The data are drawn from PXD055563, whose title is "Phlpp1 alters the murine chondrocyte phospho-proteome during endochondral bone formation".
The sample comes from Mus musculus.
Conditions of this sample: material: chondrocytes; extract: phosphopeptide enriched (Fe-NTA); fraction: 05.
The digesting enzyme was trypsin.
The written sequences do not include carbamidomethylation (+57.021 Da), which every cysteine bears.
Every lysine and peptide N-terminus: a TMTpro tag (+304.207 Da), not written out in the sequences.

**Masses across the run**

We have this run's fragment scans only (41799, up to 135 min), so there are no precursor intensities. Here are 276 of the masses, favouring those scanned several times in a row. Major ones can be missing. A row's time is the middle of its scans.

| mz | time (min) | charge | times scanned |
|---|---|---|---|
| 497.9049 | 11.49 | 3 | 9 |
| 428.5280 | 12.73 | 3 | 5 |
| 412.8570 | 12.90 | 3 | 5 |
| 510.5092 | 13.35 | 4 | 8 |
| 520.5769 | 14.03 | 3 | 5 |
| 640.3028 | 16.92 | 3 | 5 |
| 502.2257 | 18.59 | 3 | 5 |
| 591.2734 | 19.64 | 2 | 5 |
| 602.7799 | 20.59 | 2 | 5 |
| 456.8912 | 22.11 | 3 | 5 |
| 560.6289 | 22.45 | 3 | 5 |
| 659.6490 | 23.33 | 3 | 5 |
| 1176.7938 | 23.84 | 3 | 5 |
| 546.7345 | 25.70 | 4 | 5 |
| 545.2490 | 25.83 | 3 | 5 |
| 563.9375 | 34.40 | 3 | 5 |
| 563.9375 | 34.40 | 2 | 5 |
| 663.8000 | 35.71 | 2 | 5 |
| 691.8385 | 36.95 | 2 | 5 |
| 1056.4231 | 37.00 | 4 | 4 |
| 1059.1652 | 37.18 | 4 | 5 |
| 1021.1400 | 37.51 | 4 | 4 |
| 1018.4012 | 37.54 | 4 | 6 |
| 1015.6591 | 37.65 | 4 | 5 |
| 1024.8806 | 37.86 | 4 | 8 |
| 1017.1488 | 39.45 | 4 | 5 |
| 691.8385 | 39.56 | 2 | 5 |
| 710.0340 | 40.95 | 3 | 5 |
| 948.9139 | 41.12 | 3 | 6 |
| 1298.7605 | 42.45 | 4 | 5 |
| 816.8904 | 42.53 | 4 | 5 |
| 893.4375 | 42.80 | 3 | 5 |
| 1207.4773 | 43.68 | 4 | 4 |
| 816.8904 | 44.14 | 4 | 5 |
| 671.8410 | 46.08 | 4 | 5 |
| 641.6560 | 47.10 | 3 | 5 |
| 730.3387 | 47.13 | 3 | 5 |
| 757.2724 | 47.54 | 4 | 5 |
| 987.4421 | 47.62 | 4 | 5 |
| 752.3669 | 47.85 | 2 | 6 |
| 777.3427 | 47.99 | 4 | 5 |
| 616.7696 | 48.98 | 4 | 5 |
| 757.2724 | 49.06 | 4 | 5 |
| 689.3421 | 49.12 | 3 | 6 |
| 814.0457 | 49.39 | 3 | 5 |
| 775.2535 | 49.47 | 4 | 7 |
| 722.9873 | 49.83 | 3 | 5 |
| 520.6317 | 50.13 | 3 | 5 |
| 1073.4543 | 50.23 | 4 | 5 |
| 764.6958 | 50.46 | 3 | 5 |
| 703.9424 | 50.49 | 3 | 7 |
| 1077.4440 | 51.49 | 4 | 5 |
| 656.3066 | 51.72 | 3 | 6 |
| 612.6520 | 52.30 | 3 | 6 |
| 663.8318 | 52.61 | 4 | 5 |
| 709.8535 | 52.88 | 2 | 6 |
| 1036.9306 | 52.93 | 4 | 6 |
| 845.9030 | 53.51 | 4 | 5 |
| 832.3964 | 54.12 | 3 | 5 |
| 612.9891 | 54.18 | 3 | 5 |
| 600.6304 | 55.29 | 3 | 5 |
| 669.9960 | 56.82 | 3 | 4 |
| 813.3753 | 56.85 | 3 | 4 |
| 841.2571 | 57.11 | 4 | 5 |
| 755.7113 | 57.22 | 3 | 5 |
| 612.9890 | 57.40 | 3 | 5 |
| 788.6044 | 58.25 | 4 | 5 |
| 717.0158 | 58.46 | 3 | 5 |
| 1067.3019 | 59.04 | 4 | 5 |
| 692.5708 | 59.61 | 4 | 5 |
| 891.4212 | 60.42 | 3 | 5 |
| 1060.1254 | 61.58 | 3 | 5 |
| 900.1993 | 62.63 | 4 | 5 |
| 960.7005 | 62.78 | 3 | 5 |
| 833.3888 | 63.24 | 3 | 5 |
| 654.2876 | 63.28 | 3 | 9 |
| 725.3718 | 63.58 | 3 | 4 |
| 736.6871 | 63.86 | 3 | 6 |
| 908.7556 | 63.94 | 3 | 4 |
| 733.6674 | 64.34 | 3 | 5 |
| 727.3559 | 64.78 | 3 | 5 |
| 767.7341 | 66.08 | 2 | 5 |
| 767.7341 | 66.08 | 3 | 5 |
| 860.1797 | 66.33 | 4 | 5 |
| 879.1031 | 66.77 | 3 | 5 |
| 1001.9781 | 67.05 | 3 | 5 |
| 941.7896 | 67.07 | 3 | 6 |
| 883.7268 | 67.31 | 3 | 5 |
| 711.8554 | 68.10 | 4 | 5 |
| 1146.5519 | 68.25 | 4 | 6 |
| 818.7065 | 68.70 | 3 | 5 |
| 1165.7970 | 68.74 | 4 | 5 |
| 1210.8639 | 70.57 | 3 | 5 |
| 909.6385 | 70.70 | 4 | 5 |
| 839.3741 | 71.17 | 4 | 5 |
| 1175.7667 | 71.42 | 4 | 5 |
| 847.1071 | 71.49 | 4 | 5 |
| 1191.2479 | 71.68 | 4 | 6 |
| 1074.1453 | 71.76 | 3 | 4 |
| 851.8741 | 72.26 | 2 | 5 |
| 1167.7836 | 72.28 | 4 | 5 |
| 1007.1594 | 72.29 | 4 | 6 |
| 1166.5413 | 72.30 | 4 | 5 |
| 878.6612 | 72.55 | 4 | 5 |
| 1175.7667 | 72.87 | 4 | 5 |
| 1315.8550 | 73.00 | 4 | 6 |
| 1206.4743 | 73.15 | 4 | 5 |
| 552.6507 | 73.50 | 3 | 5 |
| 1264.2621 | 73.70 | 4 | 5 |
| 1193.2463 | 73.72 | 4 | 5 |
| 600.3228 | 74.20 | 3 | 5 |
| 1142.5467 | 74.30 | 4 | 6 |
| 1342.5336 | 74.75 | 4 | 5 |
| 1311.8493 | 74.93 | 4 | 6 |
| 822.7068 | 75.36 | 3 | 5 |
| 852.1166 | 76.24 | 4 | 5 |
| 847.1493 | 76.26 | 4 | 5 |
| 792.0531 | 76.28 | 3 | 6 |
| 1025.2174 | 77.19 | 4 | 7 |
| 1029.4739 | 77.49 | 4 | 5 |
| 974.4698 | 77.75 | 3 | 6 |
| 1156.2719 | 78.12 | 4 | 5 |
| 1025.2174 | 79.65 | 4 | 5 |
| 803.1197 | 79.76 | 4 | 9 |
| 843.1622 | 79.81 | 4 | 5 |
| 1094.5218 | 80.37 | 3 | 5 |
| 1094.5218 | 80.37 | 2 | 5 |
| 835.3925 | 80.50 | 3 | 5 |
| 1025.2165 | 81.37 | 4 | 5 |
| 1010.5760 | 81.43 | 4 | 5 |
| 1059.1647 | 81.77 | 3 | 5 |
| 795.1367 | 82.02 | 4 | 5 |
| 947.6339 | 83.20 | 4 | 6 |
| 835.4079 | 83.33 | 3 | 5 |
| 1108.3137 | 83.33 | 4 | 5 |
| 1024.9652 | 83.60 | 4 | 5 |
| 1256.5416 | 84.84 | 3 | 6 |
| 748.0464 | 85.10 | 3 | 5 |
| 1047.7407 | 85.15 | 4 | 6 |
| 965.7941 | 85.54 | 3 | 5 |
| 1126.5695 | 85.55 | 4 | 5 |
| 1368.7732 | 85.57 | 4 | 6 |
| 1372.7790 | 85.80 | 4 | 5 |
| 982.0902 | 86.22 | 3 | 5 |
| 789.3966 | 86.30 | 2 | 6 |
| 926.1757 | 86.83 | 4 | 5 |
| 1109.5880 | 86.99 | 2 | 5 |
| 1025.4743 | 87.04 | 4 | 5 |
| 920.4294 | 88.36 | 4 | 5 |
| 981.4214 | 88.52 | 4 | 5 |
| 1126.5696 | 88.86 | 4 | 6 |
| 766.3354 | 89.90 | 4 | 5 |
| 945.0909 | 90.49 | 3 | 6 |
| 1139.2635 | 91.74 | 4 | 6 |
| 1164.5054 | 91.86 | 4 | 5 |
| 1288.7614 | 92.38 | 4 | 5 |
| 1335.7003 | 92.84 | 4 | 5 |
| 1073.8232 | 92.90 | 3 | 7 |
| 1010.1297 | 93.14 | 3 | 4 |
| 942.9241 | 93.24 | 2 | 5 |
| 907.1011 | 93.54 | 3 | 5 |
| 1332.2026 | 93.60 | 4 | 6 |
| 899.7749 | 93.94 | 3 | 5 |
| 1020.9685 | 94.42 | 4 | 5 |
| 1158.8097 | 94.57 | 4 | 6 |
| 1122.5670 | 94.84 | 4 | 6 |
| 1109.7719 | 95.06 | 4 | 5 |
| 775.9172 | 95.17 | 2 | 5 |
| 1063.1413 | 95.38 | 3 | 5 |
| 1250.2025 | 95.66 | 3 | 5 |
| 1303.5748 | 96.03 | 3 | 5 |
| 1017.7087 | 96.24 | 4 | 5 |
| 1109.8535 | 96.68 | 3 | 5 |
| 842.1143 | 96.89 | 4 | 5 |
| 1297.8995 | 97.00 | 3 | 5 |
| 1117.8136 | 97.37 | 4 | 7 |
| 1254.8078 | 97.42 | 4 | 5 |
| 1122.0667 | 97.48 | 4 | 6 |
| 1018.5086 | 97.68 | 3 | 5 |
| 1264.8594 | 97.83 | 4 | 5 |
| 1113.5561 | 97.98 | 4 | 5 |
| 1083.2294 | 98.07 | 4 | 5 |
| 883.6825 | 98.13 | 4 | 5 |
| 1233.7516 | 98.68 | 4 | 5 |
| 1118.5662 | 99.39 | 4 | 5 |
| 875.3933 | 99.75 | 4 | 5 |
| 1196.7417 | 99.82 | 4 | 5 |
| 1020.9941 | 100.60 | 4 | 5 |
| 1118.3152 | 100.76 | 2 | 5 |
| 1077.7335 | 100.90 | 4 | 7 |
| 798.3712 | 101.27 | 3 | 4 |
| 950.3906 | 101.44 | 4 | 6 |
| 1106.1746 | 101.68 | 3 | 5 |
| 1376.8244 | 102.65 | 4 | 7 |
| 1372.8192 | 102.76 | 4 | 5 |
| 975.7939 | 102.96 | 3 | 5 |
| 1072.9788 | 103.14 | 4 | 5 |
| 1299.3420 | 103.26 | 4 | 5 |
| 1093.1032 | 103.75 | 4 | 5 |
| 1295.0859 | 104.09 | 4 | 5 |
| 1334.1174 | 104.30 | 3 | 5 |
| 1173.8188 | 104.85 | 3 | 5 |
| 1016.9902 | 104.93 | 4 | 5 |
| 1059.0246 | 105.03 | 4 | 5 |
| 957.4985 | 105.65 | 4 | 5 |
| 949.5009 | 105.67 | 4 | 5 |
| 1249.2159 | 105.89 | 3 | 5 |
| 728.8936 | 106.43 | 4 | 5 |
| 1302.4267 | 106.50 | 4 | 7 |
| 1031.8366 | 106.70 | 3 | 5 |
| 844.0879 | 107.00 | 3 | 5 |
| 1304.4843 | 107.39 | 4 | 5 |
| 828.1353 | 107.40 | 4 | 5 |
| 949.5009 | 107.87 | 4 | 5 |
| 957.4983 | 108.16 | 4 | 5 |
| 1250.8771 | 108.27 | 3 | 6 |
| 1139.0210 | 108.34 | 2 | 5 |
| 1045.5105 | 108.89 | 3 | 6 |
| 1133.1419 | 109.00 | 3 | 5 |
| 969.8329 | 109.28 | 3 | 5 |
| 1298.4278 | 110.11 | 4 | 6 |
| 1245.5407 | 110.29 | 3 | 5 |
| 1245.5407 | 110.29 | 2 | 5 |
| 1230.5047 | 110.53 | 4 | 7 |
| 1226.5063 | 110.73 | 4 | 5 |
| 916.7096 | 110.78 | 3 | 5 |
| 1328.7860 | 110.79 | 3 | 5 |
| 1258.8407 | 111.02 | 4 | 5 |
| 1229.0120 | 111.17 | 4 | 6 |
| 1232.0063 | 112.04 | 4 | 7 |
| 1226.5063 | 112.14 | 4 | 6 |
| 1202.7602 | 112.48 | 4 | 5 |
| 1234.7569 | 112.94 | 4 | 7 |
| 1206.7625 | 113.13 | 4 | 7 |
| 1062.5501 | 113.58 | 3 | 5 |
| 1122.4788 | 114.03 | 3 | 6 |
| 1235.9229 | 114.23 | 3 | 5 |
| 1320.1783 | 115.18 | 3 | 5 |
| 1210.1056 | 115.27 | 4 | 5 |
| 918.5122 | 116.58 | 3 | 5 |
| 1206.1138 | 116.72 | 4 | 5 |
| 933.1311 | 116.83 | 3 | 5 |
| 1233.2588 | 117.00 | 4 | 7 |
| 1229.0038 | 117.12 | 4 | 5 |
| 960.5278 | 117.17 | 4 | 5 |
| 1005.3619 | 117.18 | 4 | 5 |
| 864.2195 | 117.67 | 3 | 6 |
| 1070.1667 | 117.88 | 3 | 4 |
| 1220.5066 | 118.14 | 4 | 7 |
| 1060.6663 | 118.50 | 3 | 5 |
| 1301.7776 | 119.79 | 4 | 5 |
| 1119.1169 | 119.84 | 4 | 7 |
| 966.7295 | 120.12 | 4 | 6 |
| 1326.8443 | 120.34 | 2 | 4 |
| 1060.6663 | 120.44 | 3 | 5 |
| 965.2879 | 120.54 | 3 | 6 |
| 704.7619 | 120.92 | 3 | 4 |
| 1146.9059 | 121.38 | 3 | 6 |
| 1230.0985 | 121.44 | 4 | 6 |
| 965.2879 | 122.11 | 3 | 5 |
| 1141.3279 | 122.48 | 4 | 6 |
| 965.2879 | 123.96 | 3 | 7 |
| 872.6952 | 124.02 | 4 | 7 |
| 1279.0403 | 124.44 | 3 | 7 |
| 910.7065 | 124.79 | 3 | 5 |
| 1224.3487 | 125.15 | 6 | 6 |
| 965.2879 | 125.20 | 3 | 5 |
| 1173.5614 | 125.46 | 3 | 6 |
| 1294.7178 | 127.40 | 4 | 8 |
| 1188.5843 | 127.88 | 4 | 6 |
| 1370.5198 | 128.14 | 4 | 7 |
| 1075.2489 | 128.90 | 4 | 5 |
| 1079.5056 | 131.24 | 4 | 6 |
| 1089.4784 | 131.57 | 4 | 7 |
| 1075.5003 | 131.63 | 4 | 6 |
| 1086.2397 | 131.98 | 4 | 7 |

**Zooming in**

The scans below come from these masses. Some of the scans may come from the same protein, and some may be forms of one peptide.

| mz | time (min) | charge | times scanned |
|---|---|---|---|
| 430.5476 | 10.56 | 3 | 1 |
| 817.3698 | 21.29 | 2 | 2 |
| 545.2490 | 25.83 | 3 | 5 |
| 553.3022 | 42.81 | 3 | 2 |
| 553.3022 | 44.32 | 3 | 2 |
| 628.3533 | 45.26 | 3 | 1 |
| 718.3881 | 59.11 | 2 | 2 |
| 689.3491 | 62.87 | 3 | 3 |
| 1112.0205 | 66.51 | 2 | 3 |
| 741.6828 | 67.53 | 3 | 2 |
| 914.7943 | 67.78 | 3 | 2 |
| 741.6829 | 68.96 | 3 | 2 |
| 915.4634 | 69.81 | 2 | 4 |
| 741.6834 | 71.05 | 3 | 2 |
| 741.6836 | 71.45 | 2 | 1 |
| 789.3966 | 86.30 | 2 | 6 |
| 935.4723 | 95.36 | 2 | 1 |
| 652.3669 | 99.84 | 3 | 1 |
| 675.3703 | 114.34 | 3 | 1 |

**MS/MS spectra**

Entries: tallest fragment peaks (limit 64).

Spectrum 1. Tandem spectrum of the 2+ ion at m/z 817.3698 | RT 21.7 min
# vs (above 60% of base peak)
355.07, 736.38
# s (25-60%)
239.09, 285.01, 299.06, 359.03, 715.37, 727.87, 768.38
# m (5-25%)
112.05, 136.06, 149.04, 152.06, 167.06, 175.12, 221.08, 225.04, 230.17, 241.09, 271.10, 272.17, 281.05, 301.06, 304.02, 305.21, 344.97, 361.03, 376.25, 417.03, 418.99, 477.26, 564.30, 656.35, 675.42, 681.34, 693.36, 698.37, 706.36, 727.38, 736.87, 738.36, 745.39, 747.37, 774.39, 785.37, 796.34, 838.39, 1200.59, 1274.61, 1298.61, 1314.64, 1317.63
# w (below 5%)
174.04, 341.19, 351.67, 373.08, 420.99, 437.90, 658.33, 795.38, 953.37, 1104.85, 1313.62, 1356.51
Possible peptides:
  AEM(ox)ADSNRS(ph)PR 0.85
Protein: DNA (cytosine-5)-methyltransferase 1 (Dnmt1, P13864)
Identified fragments: 175.12 (y1), 272.17 (y2), 796.34 (y6), 376.25 (b1), 838.39 (b5), 341.19 (y3-H3PO4), 698.37 (y6-H3PO4), 774.39 (b5-CH4SO), 768.38 (parent-H3PO4++), 785.37 (parent-CH4SO++), 305.21 (intact tag)

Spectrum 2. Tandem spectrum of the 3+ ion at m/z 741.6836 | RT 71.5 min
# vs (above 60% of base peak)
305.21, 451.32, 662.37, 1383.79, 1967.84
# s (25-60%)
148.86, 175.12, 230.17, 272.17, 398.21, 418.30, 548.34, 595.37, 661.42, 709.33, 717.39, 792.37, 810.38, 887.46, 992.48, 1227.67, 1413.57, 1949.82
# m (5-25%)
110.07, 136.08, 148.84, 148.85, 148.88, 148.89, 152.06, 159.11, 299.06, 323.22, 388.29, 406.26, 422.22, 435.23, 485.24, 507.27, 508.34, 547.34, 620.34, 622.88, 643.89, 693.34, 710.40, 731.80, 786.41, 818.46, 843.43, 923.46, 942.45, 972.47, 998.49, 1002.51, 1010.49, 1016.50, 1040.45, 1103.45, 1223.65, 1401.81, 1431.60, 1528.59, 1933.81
Possible peptides:
  SDSDTLSVETS(ph)PSSVATR 0.98
Protein: DNA (cytosine-5)-methyltransferase 1 (Dnmt1, P13864)
Identified fragments: 175.12 (y1), 620.34 (y6), 717.39 (y7), 507.27 (b2), 709.33 (b4), 810.38 (b5), 923.46 (b6), 1010.49 (b7), 786.41 (y8-H3PO4), 887.46 (y9-H3PO4), 1016.50 (y10-H3PO4), 792.37 (b5-H2O), 992.48 (b7-H2O), 305.21 (intact tag)

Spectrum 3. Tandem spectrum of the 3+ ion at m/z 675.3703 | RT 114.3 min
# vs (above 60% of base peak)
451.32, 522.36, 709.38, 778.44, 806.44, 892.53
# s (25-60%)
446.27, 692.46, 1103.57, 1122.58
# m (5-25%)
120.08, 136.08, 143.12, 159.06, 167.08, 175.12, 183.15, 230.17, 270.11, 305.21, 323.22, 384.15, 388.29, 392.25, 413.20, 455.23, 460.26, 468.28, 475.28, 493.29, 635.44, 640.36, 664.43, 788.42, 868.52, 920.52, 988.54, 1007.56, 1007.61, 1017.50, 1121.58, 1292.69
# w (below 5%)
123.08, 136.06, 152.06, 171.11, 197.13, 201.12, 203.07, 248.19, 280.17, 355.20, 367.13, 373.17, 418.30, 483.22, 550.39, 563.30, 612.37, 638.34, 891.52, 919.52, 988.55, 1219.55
Possible peptides:
  STFS(ph)PISDLGLAK 0.99
Protein: Histone-lysine N-methyltransferase, H3 lysine-79 specific (Dot1l, H9LAN6)
Identified fragments: 451.32 (y1), 522.36 (y2), 635.44 (y3), 692.46 (y4), 1007.61 (y7), 392.25 (b1), 493.29 (b2), 640.36 (b3), 1017.50 (b6), 1219.55 (b8), 475.28 (b2-H2O), 709.38 (b4-H3PO4), 806.44 (b5-H3PO4), 919.52 (b6-H3PO4), 1121.58 (b8-H3PO4), 612.37 (a3), 143.12 (int. LG-CO), 171.11 (int. LG), 201.12 (int. IS), 203.07 (int. SD), 373.17 (int. SDLG), 413.20 (int. PISD), 120.08 (imm(F)), 305.21 (intact tag)

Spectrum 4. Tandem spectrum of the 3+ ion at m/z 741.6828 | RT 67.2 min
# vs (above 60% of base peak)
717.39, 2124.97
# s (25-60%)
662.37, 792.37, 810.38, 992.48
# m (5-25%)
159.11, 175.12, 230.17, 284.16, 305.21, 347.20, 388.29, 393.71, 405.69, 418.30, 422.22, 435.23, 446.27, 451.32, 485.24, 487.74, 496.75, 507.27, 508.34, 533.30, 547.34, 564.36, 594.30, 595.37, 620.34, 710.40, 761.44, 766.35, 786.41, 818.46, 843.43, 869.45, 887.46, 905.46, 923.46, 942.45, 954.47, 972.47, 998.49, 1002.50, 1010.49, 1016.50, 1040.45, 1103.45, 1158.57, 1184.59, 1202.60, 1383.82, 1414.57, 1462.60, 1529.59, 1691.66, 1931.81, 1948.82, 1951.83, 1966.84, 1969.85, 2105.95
Same precursor as scan 2, but 4 min earlier. Shared peaks include that scan's b2, b5, b6, b7, y1, y6 and y7.
Possible peptides:
  SDSDTLSVETS(ph)PSSVATR 0.99
Protein: DNA (cytosine-5)-methyltransferase 1 (Dnmt1, P13864)
Identified fragments: 175.12 (y1), 347.20 (y3), 446.27 (y4), 533.30 (y5), 620.34 (y6), 717.39 (y7), 507.27 (b2), 594.30 (b3), 810.38 (b5), 923.46 (b6), 1010.49 (b7), 786.41 (y8-H3PO4), 393.71 (y8-H3PO4++), 887.46 (y9-H3PO4), 1016.50 (y10-H3PO4), 1202.60 (y12-H3PO4), 792.37 (b5-H2O), 905.46 (b6-H2O), 992.48 (b7-H2O), 305.21 (intact tag)

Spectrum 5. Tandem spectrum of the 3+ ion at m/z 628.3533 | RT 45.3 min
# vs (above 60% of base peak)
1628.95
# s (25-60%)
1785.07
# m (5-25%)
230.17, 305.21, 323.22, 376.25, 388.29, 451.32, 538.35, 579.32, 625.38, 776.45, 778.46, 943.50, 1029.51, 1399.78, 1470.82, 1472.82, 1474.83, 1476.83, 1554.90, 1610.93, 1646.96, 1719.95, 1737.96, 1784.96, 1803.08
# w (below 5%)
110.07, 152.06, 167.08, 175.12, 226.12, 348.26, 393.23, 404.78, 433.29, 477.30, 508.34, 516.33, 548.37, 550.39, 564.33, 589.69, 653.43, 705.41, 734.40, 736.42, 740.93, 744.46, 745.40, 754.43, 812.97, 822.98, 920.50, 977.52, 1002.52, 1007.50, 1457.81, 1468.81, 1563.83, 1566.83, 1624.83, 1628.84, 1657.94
Possible peptides:
  AKGPS(ph)ESSK 0.99
Protein: D-aminoacyl-tRNA deacylase 1 (Dtd1, Q9DD18)
Identified fragments: 451.32 (y1), 538.35 (y2), 625.38 (y3), 754.43 (y4), 376.25 (b1), 404.78 (b2++), 433.29 (b3++), 736.42 (y4-H2O), 920.50 (y6-H3PO4), 977.52 (y7-H3PO4), 705.41 (y8-H3PO4++), 745.40 (y8-H2O++), 516.33 (b5-H3PO4++), 348.26 (a1), 305.21 (intact tag)

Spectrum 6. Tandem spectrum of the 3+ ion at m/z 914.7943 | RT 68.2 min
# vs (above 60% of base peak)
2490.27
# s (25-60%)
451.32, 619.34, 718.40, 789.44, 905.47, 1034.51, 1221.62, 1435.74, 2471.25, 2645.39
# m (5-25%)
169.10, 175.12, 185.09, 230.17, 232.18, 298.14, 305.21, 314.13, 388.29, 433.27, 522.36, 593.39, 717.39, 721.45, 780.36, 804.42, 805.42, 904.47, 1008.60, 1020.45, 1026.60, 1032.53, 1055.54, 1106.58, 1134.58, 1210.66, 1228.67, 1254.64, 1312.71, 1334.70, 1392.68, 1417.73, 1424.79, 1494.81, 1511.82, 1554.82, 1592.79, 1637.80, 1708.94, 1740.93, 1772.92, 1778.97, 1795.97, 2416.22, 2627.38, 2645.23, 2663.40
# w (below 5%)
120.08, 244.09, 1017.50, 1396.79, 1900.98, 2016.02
Possible peptides:
  SKSDSDTLS(ph)VETSPSSVATR 0.45
  SKSDSDT(ph)LSVETSPSSVATR 0.35
  SKSDS(ph)DTLSVETSPSSVATR 0.05
Too few site-determining ions to place the modification firmly.
Protein: DNA (cytosine-5)-methyltransferase 1 (Dnmt1, P13864)
Identified fragments for the first candidate: 175.12 (y1), 717.39 (y7), 804.42 (y8), 905.47 (y9), 1034.51 (y10), 1026.60 (b4), 1228.67 (b6), 1008.60 (b4-H2O), 1210.66 (b6-H2O), 1424.79 (b8-H2O), 1511.82 (b9-H3PO4), 305.21 (intact tag)

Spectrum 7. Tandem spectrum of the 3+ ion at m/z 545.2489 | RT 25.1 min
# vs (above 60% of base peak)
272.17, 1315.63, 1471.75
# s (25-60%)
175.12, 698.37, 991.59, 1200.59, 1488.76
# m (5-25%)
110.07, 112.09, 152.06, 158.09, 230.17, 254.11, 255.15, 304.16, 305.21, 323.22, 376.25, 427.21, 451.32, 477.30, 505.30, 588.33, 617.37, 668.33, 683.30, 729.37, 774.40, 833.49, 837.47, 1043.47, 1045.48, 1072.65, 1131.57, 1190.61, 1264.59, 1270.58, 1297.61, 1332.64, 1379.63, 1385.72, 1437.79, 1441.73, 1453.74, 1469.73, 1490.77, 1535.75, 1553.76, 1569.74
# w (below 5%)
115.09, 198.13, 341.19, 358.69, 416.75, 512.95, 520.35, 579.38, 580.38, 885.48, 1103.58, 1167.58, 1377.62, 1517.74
The same neutral mass as scan 1, at another charge, but 3 min later. The peaks in common include that scan's b1, y1 and y2.
Possible peptides:
  AEM(ox)ADSNRS(ph)PR 0.98
Protein: DNA (cytosine-5)-methyltransferase 1 (Dnmt1, P13864)
Identified fragments: 175.12 (y1), 272.17 (y2), 376.25 (b1), 505.30 (b2), 158.09 (y1-NH3), 255.15 (y2-NH3), 341.19 (y3-H3PO4), 698.37 (y6-H3PO4), 588.33 (b3-CH4SO), 774.40 (b5-CH4SO), 1131.57 (b8-CH4SO), 1264.59 (b9-H3PO4), 477.30 (a2), 112.09 (imm(R-NH3)), 305.21 (intact tag)

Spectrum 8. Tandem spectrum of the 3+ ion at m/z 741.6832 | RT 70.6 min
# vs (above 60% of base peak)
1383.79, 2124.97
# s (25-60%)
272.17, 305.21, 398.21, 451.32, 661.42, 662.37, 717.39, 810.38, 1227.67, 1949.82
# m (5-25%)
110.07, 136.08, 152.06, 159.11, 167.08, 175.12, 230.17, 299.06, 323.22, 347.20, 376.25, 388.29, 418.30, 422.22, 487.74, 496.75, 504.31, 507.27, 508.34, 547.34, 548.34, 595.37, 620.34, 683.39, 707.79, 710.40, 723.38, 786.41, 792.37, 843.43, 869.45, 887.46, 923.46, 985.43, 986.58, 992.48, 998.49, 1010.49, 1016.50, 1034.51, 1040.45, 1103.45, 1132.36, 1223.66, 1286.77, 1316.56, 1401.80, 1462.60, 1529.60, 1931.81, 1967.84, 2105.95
Same precursor as scan 2. Recurring here: scan 2's b2, b5, b6, b7, y1, y6 and y7.
Possible peptides:
  SDSDTLSVETS(ph)PSSVATR 0.95
Protein: DNA (cytosine-5)-methyltransferase 1 (Dnmt1, P13864)
Identified fragments: 175.12 (y1), 347.20 (y3), 620.34 (y6), 717.39 (y7), 985.43 (y9), 507.27 (b2), 810.38 (b5), 923.46 (b6), 1010.49 (b7), 786.41 (y8-H3PO4), 887.46 (y9-H3PO4), 1016.50 (y10-H3PO4), 792.37 (b5-H2O), 992.48 (b7-H2O), 305.21 (intact tag)

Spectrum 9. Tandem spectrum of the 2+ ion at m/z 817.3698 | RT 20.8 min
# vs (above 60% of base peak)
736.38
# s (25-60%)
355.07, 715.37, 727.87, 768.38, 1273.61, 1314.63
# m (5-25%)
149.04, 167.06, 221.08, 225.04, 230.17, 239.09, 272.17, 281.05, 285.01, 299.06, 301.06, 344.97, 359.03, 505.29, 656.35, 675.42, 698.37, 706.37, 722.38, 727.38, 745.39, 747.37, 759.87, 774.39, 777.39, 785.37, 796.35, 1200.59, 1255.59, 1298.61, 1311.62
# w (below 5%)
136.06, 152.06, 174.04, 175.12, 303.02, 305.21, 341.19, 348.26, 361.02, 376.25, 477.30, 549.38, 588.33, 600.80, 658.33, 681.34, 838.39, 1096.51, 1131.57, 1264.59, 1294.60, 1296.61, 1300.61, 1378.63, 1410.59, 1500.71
Same precursor as scan 1. Recurring here: scan 1's b1, b5, y1, y2 and y6.
Possible peptides:
  AEM(ox)ADSNRS(ph)PR 0.98
Protein: DNA (cytosine-5)-methyltransferase 1 (Dnmt1, P13864)
Identified fragments: 175.12 (y1), 272.17 (y2), 796.35 (y6), 376.25 (b1), 505.29 (b2), 838.39 (b5), 341.19 (y3-H3PO4), 698.37 (y6-H3PO4), 588.33 (b3-CH4SO), 774.39 (b5-CH4SO), 1131.57 (b8-CH4SO), 1264.59 (b9-H3PO4), 348.26 (a1), 477.30 (a2), 768.38 (parent-H3PO4++), 785.37 (parent-CH4SO++), 305.21 (intact tag)

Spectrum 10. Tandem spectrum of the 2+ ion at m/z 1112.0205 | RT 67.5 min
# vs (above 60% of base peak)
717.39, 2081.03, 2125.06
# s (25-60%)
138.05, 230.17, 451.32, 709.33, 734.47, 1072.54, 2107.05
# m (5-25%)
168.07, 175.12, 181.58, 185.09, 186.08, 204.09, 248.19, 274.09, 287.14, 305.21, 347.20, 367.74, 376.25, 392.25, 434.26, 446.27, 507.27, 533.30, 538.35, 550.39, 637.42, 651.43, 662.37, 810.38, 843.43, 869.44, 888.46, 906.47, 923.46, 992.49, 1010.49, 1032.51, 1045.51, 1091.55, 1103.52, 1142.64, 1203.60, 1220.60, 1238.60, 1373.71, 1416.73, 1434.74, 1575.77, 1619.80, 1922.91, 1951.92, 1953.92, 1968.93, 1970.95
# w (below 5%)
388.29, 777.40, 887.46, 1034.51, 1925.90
Same neutral mass as scan 4, at another charge and at about the same time. Shared peaks include scan 4's b5, b6, b7, y1, y3, y4, y5 and y7.
Possible peptides:
  SDSDTLSVETS(ph)PSSVATR 0.95
  SDSDTLSVET(ph)SPSSVATR 0.05
Too few site-determining ions to place the modification firmly.
Protein: DNA (cytosine-5)-methyltransferase 1 (Dnmt1, P13864)
Identified fragments for the first candidate: 175.12 (y1), 347.20 (y3), 446.27 (y4), 533.30 (y5), 717.39 (y7), 392.25 (b1), 507.27 (b2), 709.33 (b4), 810.38 (b5), 923.46 (b6), 1010.49 (b7), 1238.60 (b9), 887.46 (y9-H3PO4), 1416.73 (y14-H3PO4), 992.49 (b7-H2O), 1091.55 (b8-H2O), 1220.60 (b9-H2O), 305.21 (intact tag)

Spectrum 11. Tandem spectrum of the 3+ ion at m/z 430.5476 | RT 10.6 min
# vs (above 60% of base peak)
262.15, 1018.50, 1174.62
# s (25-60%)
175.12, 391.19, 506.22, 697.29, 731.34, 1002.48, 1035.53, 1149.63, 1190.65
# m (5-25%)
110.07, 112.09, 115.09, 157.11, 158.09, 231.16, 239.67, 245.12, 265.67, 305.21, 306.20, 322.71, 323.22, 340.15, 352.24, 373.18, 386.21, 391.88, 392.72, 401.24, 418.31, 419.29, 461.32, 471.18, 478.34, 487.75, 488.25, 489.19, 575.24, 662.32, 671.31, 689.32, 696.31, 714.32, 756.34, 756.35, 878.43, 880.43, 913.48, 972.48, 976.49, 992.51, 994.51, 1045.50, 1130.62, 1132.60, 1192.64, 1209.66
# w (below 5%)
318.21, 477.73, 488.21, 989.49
Possible peptides:
  RS(ph)RDESR 0.99
Protein: Serine/arginine-rich splicing factor 4 (Srsf4, Q8VE97)
Identified fragments: 175.12 (y1), 262.15 (y2), 391.19 (y3), 506.22 (y4), 662.32 (y5), 461.32 (b1), 231.16 (b1++), 157.11 (y1-H2O), 158.09 (y1-NH3), 245.12 (y2-NH3), 373.18 (y3-H2O), 488.21 (y4-H2O), 489.19 (y4-NH3), 731.34 (y6-H3PO4), 265.67 (b2-H3PO4++), 401.24 (b4-H3PO4++), 112.09 (imm(R-NH3)), 305.21 (intact tag)

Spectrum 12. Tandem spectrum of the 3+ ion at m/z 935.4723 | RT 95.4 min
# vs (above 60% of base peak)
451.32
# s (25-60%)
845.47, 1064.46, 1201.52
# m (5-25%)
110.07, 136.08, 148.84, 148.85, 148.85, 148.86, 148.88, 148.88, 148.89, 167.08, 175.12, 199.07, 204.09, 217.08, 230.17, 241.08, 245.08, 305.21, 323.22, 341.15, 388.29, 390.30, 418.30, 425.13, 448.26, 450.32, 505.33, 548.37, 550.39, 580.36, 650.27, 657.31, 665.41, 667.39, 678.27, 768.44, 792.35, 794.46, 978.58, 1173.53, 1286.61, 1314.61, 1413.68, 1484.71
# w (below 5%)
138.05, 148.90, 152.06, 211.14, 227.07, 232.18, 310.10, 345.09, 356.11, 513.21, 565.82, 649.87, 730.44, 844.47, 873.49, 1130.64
Possible peptides:
  LSPQDPPLAS(ph)PATS(ph)PLTSEK 0.70
  LSPQDPPLAS(ph)PAT(ph)SPLTSEK 0.10
  LSPQDPPLASPAT(ph)S(ph)PLTSEK 0.10
Too few site-determining ions to place the modification firmly.
Protein: Histone-lysine N-methyltransferase, H3 lysine-79 specific (Dot1l, H9LAN6)
Identified fragments for the first candidate: 451.32 (y1), 580.36 (y2), 667.39 (y3), 768.44 (y4), 978.58 (y6), 418.30 (b1), 505.33 (b2), 730.44 (b4), 845.47 (b5), 390.30 (a1), 341.15 (int. PQD), 305.21 (intact tag)

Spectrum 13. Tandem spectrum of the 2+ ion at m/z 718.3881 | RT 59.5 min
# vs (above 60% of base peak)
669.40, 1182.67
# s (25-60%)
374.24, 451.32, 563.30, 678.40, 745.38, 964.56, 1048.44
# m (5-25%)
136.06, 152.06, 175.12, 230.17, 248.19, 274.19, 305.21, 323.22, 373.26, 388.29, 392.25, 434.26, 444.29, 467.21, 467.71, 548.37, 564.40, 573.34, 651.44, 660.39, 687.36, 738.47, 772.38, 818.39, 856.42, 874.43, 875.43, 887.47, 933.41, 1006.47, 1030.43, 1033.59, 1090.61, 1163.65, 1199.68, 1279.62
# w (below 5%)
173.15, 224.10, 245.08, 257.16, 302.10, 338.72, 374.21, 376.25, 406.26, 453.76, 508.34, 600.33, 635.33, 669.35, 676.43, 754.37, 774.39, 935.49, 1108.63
Possible peptides:
  S(ph)PESSLK 0.60
  S(ph)PESSIK 0.35
The I/L forms fit the peaks equally well.
Protein: Histone-lysine N-methyltransferase, H3 lysine-79 specific (Dot1l, H9LAN6)
Identified fragments for the first candidate: 451.32 (y1), 564.40 (y2), 651.44 (y3), 738.47 (y4), 434.26 (y5++), 964.56 (y6), 600.33 (b3-H3PO4), 687.36 (b4-H3PO4), 774.39 (b5-H3PO4), 669.40 (parent-H3PO4++), 305.21 (intact tag)

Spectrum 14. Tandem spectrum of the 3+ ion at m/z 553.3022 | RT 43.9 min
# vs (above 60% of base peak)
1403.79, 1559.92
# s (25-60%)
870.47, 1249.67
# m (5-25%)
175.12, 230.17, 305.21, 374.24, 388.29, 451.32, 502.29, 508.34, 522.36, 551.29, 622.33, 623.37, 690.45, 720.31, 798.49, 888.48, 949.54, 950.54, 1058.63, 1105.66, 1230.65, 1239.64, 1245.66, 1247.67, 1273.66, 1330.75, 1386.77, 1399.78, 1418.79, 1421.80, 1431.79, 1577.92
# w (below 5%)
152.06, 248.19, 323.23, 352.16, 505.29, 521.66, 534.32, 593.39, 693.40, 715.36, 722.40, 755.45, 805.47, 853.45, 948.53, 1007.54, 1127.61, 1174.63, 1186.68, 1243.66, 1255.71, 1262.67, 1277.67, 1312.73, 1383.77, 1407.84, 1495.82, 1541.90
Possible peptides:
  S(ph)QPRDPAAK 0.99
Protein: DNA (cytosine-5)-methyltransferase 1 (Dnmt1, P13864)
Identified fragments: 451.32 (y1), 522.36 (y2), 593.39 (y3), 690.45 (y4), 805.47 (y5), 1058.63 (y7), 1186.68 (y8), 502.29 (b2-H3PO4), 755.45 (b4-H3PO4), 870.47 (b5-H3PO4), 305.21 (intact tag)

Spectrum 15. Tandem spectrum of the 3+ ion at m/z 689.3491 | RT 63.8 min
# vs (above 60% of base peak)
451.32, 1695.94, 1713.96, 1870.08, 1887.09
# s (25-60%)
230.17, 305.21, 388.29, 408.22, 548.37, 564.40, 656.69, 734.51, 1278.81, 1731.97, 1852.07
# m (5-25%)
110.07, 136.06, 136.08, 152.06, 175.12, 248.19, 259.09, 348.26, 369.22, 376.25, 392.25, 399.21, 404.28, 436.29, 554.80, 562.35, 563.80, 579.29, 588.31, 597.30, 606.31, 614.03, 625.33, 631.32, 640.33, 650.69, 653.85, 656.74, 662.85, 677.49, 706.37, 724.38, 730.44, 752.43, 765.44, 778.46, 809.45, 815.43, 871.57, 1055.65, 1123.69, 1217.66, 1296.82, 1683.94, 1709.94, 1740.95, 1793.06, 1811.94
Possible peptides:
  SRES(ph)S(ph)PSHGLLK 0.85
  S(ph)RESS(ph)PSHGLLK 0.05
Too few site-determining ions to place the modification firmly.
Protein: Deubiquitinating protein VCPIP1 (Vcpip1, Q8CDG3)
Identified fragments for the first candidate: 451.32 (y1), 564.40 (y2), 677.49 (y3), 734.51 (y4), 871.57 (y5), 436.29 (y5++), 1055.65 (y7), 392.25 (b1), 656.69 (parent-H3PO4+++), 110.07 (imm(H)), 305.21 (intact tag)

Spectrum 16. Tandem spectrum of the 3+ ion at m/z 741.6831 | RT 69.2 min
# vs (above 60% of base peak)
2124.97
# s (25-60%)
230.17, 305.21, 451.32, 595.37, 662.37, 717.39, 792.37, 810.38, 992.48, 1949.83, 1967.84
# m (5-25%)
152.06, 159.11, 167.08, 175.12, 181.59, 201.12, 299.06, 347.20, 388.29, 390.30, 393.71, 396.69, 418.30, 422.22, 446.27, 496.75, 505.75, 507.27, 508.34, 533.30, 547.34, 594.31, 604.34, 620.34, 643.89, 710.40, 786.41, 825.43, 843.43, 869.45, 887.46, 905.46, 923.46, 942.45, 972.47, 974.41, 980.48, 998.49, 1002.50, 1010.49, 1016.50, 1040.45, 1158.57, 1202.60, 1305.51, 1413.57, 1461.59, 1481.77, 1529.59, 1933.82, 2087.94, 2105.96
The same precursor as scan 8. Shared peaks include that scan's b2, b5, b6, b7, y1, y3, y6 and y7.
Possible peptides:
  SDSDTLSVETS(ph)PSSVATR 0.99
Protein: DNA (cytosine-5)-methyltransferase 1 (Dnmt1, P13864)
Identified fragments: 175.12 (y1), 347.20 (y3), 446.27 (y4), 533.30 (y5), 620.34 (y6), 717.39 (y7), 507.27 (b2), 594.31 (b3), 810.38 (b5), 923.46 (b6), 1010.49 (b7), 786.41 (y8-H3PO4), 393.71 (y8-H3PO4++), 887.46 (y9-H3PO4), 1016.50 (y10-H3PO4), 1202.60 (y12-H3PO4), 792.37 (b5-H2O), 905.46 (b6-H2O), 992.48 (b7-H2O), 305.21 (intact tag)

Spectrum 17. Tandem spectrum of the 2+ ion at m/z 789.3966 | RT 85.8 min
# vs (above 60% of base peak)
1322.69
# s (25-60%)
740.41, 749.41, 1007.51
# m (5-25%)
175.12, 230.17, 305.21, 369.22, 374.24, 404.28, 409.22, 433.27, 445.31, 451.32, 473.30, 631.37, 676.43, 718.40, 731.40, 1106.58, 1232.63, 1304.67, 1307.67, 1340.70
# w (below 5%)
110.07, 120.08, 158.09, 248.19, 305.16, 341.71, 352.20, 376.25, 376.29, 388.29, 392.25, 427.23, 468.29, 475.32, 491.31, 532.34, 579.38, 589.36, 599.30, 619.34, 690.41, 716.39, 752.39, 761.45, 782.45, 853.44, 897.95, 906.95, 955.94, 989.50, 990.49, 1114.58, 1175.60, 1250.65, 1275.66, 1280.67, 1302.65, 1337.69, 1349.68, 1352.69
Possible peptides:
  S(ph)VPGTTLESFR 0.99
Protein: Rho guanine nucleotide exchange factor 28 (Arhgef28, P97433)
Identified fragments: 175.12 (y1), 409.22 (y3), 752.39 (y6), 853.44 (y7), 427.23 (y7++), 1007.51 (y9), 1106.58 (y10), 158.09 (y1-NH3), 305.16 (y2-NH3), 989.50 (y9-H2O), 990.49 (y9-NH3), 473.30 (b2-H3PO4), 740.41 (parent-H3PO4++), 599.30 (int. PGTTLE), 120.08 (imm(F)), 305.21 (intact tag)

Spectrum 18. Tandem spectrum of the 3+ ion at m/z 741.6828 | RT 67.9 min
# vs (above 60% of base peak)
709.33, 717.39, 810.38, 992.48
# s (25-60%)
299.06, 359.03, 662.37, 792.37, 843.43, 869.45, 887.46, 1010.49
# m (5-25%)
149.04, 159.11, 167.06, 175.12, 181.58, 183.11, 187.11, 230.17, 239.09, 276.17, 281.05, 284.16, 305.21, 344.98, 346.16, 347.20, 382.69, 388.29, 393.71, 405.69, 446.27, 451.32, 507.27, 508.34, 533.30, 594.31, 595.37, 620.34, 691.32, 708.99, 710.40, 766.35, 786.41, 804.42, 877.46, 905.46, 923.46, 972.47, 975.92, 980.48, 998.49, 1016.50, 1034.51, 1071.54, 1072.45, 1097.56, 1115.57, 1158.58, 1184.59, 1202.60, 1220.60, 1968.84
Same precursor as scan 4. Recurring here: scan 4's b6, b7, y1, y3, y4, y5, y6 and y7.
Possible peptides:
  SDSDTLSVETS(ph)PSSVATR 0.75
  SDSDTLS(ph)VETSPSSVATR 0.15
  SDSDTLSVET(ph)SPSSVATR 0.10
Too few site-determining ions to place the modification firmly.
Protein: DNA (cytosine-5)-methyltransferase 1 (Dnmt1, P13864)
Identified fragments for the first candidate: 175.12 (y1), 276.17 (y2), 347.20 (y3), 446.27 (y4), 533.30 (y5), 620.34 (y6), 717.39 (y7), 507.27 (b2), 594.31 (b3), 709.33 (b4), 810.38 (b5), 923.46 (b6), 1010.49 (b7), 786.41 (y8-H3PO4), 393.71 (y8-H3PO4++), 887.46 (y9-H3PO4), 1016.50 (y10-H3PO4), 1115.57 (y11-H3PO4), 1202.60 (y12-H3PO4), 691.32 (b4-H2O), 792.37 (b5-H2O), 992.48 (b7-H2O), 1220.60 (b9-H2O), 159.11 (int. SV-CO), 187.11 (int. SV), 305.21 (intact tag)

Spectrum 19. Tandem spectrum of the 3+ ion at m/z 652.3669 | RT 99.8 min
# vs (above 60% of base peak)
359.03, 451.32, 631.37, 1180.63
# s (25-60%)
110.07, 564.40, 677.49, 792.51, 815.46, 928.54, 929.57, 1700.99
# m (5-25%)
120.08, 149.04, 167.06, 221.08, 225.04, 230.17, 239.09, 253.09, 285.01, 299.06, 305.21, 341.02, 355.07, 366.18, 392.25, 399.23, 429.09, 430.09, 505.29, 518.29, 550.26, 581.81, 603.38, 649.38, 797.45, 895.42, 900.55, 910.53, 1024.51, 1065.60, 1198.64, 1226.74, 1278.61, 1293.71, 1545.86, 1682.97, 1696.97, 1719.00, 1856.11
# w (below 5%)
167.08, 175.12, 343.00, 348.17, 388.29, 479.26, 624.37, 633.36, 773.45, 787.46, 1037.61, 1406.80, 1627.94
Possible peptides:
  SGS(ph)LPSLHDIIK 0.95
Protein: SUN domain-containing ossification factor (Suco, Q8C341)
Identified fragments: 451.32 (y1), 564.40 (y2), 677.49 (y3), 792.51 (y4), 929.57 (y5), 1226.74 (y8), 392.25 (b1), 1278.61 (b9), 518.29 (b3-H3PO4), 631.37 (b4-H3PO4), 815.46 (b6-H3PO4), 895.42 (b6-H2O), 928.54 (b7-H3PO4), 1065.60 (b8-H3PO4), 1180.63 (b9-H3PO4), 1293.71 (b10-H3PO4), 1406.80 (b11-H3PO4), 253.09 (int. HD), 366.18 (int. LHD), 479.26 (int. LHDI), 550.26 (int. PSLHD), 110.07 (imm(H)), 305.21 (intact tag)

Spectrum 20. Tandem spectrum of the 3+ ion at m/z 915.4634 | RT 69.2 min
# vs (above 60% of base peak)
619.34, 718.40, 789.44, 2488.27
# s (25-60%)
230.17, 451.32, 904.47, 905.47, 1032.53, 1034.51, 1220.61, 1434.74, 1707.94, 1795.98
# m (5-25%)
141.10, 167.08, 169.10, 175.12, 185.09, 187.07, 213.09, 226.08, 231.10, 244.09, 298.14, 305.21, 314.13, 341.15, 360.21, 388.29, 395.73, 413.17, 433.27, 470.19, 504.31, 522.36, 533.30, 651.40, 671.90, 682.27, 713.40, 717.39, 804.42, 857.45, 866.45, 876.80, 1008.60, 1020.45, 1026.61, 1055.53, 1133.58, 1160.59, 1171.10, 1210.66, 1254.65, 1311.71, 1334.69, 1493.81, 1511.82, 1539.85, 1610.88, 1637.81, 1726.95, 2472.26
Possible peptides:
  SKSDS(ph)DTLSVETSPSSVATR selected as M+2 0.80
  S(ph)KSDSDTLSVETSPSSVATR selected as M+2 0.05
  SKS(ph)DSDTLSVETSPSSVATR selected as M+2 0.05
Too few site-determining ions to place the modification firmly.
Protein: DNA (cytosine-5)-methyltransferase 1 (Dnmt1, P13864)
Identified fragments for the first candidate: 175.12 (y1), 533.30 (y5), 717.39 (y7), 804.42 (y8), 905.47 (y9), 1034.51 (y10), 1133.58 (y11), 1220.61 (y12), 1434.74 (y14), 1026.61 (b4), 1008.60 (b4-H2O), 1210.66 (b6-H3PO4), 1311.71 (b7-H3PO4), 1511.82 (b9-H3PO4), 1610.88 (b10-H3PO4), 305.21 (intact tag)

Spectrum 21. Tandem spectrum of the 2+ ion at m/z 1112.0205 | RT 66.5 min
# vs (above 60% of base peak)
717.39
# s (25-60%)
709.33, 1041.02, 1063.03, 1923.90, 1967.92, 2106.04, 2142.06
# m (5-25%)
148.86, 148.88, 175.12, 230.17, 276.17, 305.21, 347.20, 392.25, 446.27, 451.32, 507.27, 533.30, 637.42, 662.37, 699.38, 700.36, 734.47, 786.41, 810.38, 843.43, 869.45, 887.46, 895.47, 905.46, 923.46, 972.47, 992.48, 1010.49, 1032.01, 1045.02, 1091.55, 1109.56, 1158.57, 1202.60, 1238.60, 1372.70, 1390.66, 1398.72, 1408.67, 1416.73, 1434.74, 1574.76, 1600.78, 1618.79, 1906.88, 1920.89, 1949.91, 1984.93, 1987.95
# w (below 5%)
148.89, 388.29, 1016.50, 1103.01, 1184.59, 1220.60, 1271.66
Same precursor as scan 10. Shared peaks include that scan's b6, b7, b9, y1, y3, y4, y5 and y7.
Possible peptides:
  SDSDTLSVETS(ph)PSSVATR 0.99
Protein: DNA (cytosine-5)-methyltransferase 1 (Dnmt1, P13864)
Identified fragments: 175.12 (y1), 276.17 (y2), 347.20 (y3), 446.27 (y4), 533.30 (y5), 717.39 (y7), 392.25 (b1), 507.27 (b2), 709.33 (b4), 810.38 (b5), 923.46 (b6), 1010.49 (b7), 1109.56 (b8), 1238.60 (b9), 699.38 (y7-H2O), 700.36 (y7-NH3), 786.41 (y8-H3PO4), 887.46 (y9-H3PO4), 1016.50 (y10-H3PO4), 1202.60 (y12-H3PO4), 1416.73 (y14-H3PO4), 1618.79 (y16-H3PO4), 905.46 (b6-H2O), 992.48 (b7-H2O), 1091.55 (b8-H2O), 1220.60 (b9-H2O), 1408.67 (b11-H3PO4), 895.47 (a6), 1063.03 (parent-H3PO4++), 1103.01 (parent-H2O++), 305.21 (intact tag)

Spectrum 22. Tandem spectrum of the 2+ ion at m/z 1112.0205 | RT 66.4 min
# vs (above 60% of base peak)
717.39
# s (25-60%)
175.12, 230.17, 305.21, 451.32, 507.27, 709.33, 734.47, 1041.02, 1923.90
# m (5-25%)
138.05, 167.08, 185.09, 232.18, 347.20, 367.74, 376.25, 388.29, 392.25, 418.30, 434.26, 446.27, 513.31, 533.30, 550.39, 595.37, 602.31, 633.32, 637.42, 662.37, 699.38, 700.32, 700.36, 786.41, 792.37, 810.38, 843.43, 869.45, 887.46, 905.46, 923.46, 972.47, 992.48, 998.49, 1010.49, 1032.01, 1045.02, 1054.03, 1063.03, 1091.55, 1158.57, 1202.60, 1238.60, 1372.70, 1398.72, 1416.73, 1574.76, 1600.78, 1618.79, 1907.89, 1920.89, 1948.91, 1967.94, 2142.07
Same precursor as scan 10. The peaks in common include that scan's b6, b7, b9, y1, y3, y4, y5 and y7.
Possible peptides:
  SDSDTLSVETS(ph)PSSVATR 0.98
Protein: DNA (cytosine-5)-methyltransferase 1 (Dnmt1, P13864)
Identified fragments: 175.12 (y1), 347.20 (y3), 446.27 (y4), 533.30 (y5), 717.39 (y7), 392.25 (b1), 507.27 (b2), 709.33 (b4), 810.38 (b5), 923.46 (b6), 1010.49 (b7), 1238.60 (b9), 699.38 (y7-H2O), 700.36 (y7-NH3), 786.41 (y8-H3PO4), 887.46 (y9-H3PO4), 1202.60 (y12-H3PO4), 1416.73 (y14-H3PO4), 1618.79 (y16-H3PO4), 792.37 (b5-H2O), 905.46 (b6-H2O), 992.48 (b7-H2O), 1091.55 (b8-H2O), 1063.03 (parent-H3PO4++), 167.08 (int. PS-H2O), 185.09 (int. PS), 305.21 (intact tag)

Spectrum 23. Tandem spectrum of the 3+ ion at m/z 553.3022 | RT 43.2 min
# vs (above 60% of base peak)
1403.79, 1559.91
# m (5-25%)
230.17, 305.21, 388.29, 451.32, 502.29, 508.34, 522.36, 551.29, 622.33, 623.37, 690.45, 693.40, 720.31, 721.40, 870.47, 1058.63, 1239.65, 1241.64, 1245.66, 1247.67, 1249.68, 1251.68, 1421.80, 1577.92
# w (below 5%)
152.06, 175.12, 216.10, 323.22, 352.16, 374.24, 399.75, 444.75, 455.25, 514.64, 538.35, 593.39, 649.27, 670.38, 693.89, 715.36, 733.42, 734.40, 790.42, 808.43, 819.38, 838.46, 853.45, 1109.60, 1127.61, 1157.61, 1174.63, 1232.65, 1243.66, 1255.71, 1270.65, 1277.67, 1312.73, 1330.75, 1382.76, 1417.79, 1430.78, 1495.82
The same precursor as scan 14. The peaks in common include scan 14's y1, y2, y3, y4 and y7.
Possible peptides:
  S(ph)QPRDPAAK 0.90
Protein: DNA (cytosine-5)-methyltransferase 1 (Dnmt1, P13864)
Identified fragments: 451.32 (y1), 522.36 (y2), 593.39 (y3), 690.45 (y4), 1058.63 (y7), 502.29 (b2-H3PO4), 870.47 (b5-H3PO4), 1109.60 (b8-H3PO4), 305.21 (intact tag)

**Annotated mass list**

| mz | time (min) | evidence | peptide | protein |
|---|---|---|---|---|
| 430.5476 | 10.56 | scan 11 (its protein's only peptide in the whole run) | RS(ph)RDESR | Srsf4 (rests on one peptide) |
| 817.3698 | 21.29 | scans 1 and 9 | AEM(ox)ADSNRS(ph)PR | Dnmt1 |
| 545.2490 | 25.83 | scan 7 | AEM(ox)ADSNRS(ph)PR | Dnmt1 |
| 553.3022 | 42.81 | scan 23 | S(ph)QPRDPAAK | Dnmt1 |
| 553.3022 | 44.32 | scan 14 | S(ph)QPRDPAAK | Dnmt1 |
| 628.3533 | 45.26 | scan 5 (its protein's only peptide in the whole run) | AKGPS(ph)ESSK | Dtd1 (rests on one peptide) |
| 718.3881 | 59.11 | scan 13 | S(ph)PESSLK (I or L uncertain) | Dot1l |
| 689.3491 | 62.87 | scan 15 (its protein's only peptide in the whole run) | SRES(ph)S(ph)PSHGLLK (site uncertain) | Vcpip1 (rests on one peptide) |
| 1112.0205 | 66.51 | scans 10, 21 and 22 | SDSDTLSVETS(ph)PSSVATR | Dnmt1 |
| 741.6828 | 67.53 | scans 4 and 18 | SDSDTLSVETS(ph)PSSVATR | Dnmt1 |
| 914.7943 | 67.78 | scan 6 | SKSDSDTLS(ph)VETSPSSVATR (site uncertain) | Dnmt1 |
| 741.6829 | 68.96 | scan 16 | SDSDTLSVETS(ph)PSSVATR | Dnmt1 |
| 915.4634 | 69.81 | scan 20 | SKSDS(ph)DTLSVETSPSSVATR selected as M+2 (site uncertain) | Dnmt1 |
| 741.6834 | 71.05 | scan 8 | SDSDTLSVETS(ph)PSSVATR | Dnmt1 |
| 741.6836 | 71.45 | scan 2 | SDSDTLSVETS(ph)PSSVATR | Dnmt1 |
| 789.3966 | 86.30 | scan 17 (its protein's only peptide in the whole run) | S(ph)VPGTTLESFR | Arhgef28 (rests on one peptide) |
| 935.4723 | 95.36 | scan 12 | LSPQDPPLAS(ph)PATS(ph)PLTSEK (site uncertain) | Dot1l |
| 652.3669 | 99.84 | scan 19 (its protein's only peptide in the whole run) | SGS(ph)LPSLHDIIK | Suco (rests on one peptide) |
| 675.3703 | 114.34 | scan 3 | STFS(ph)PISDLGLAK | Dot1l |

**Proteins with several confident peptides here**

- Scans 1, 2, 4, 6, 7, 8, 9, 10, 14, 16, 18, 20, 21, 22 and 23: 4 peptides of DNA (cytosine-5)-methyltransferase 1 (Dnmt1, P13864). These scans cover residues 117-127, 138-157 and 285-293 of its 1620 residues.
- Scans 3, 12 and 13: 3 peptides of Histone-lysine N-methyltransferase, H3 lysine-79 specific (Dot1l, H9LAN6). These scans cover residues 823-842, 1146-1152 and 1244-1256 of its 1736 residues.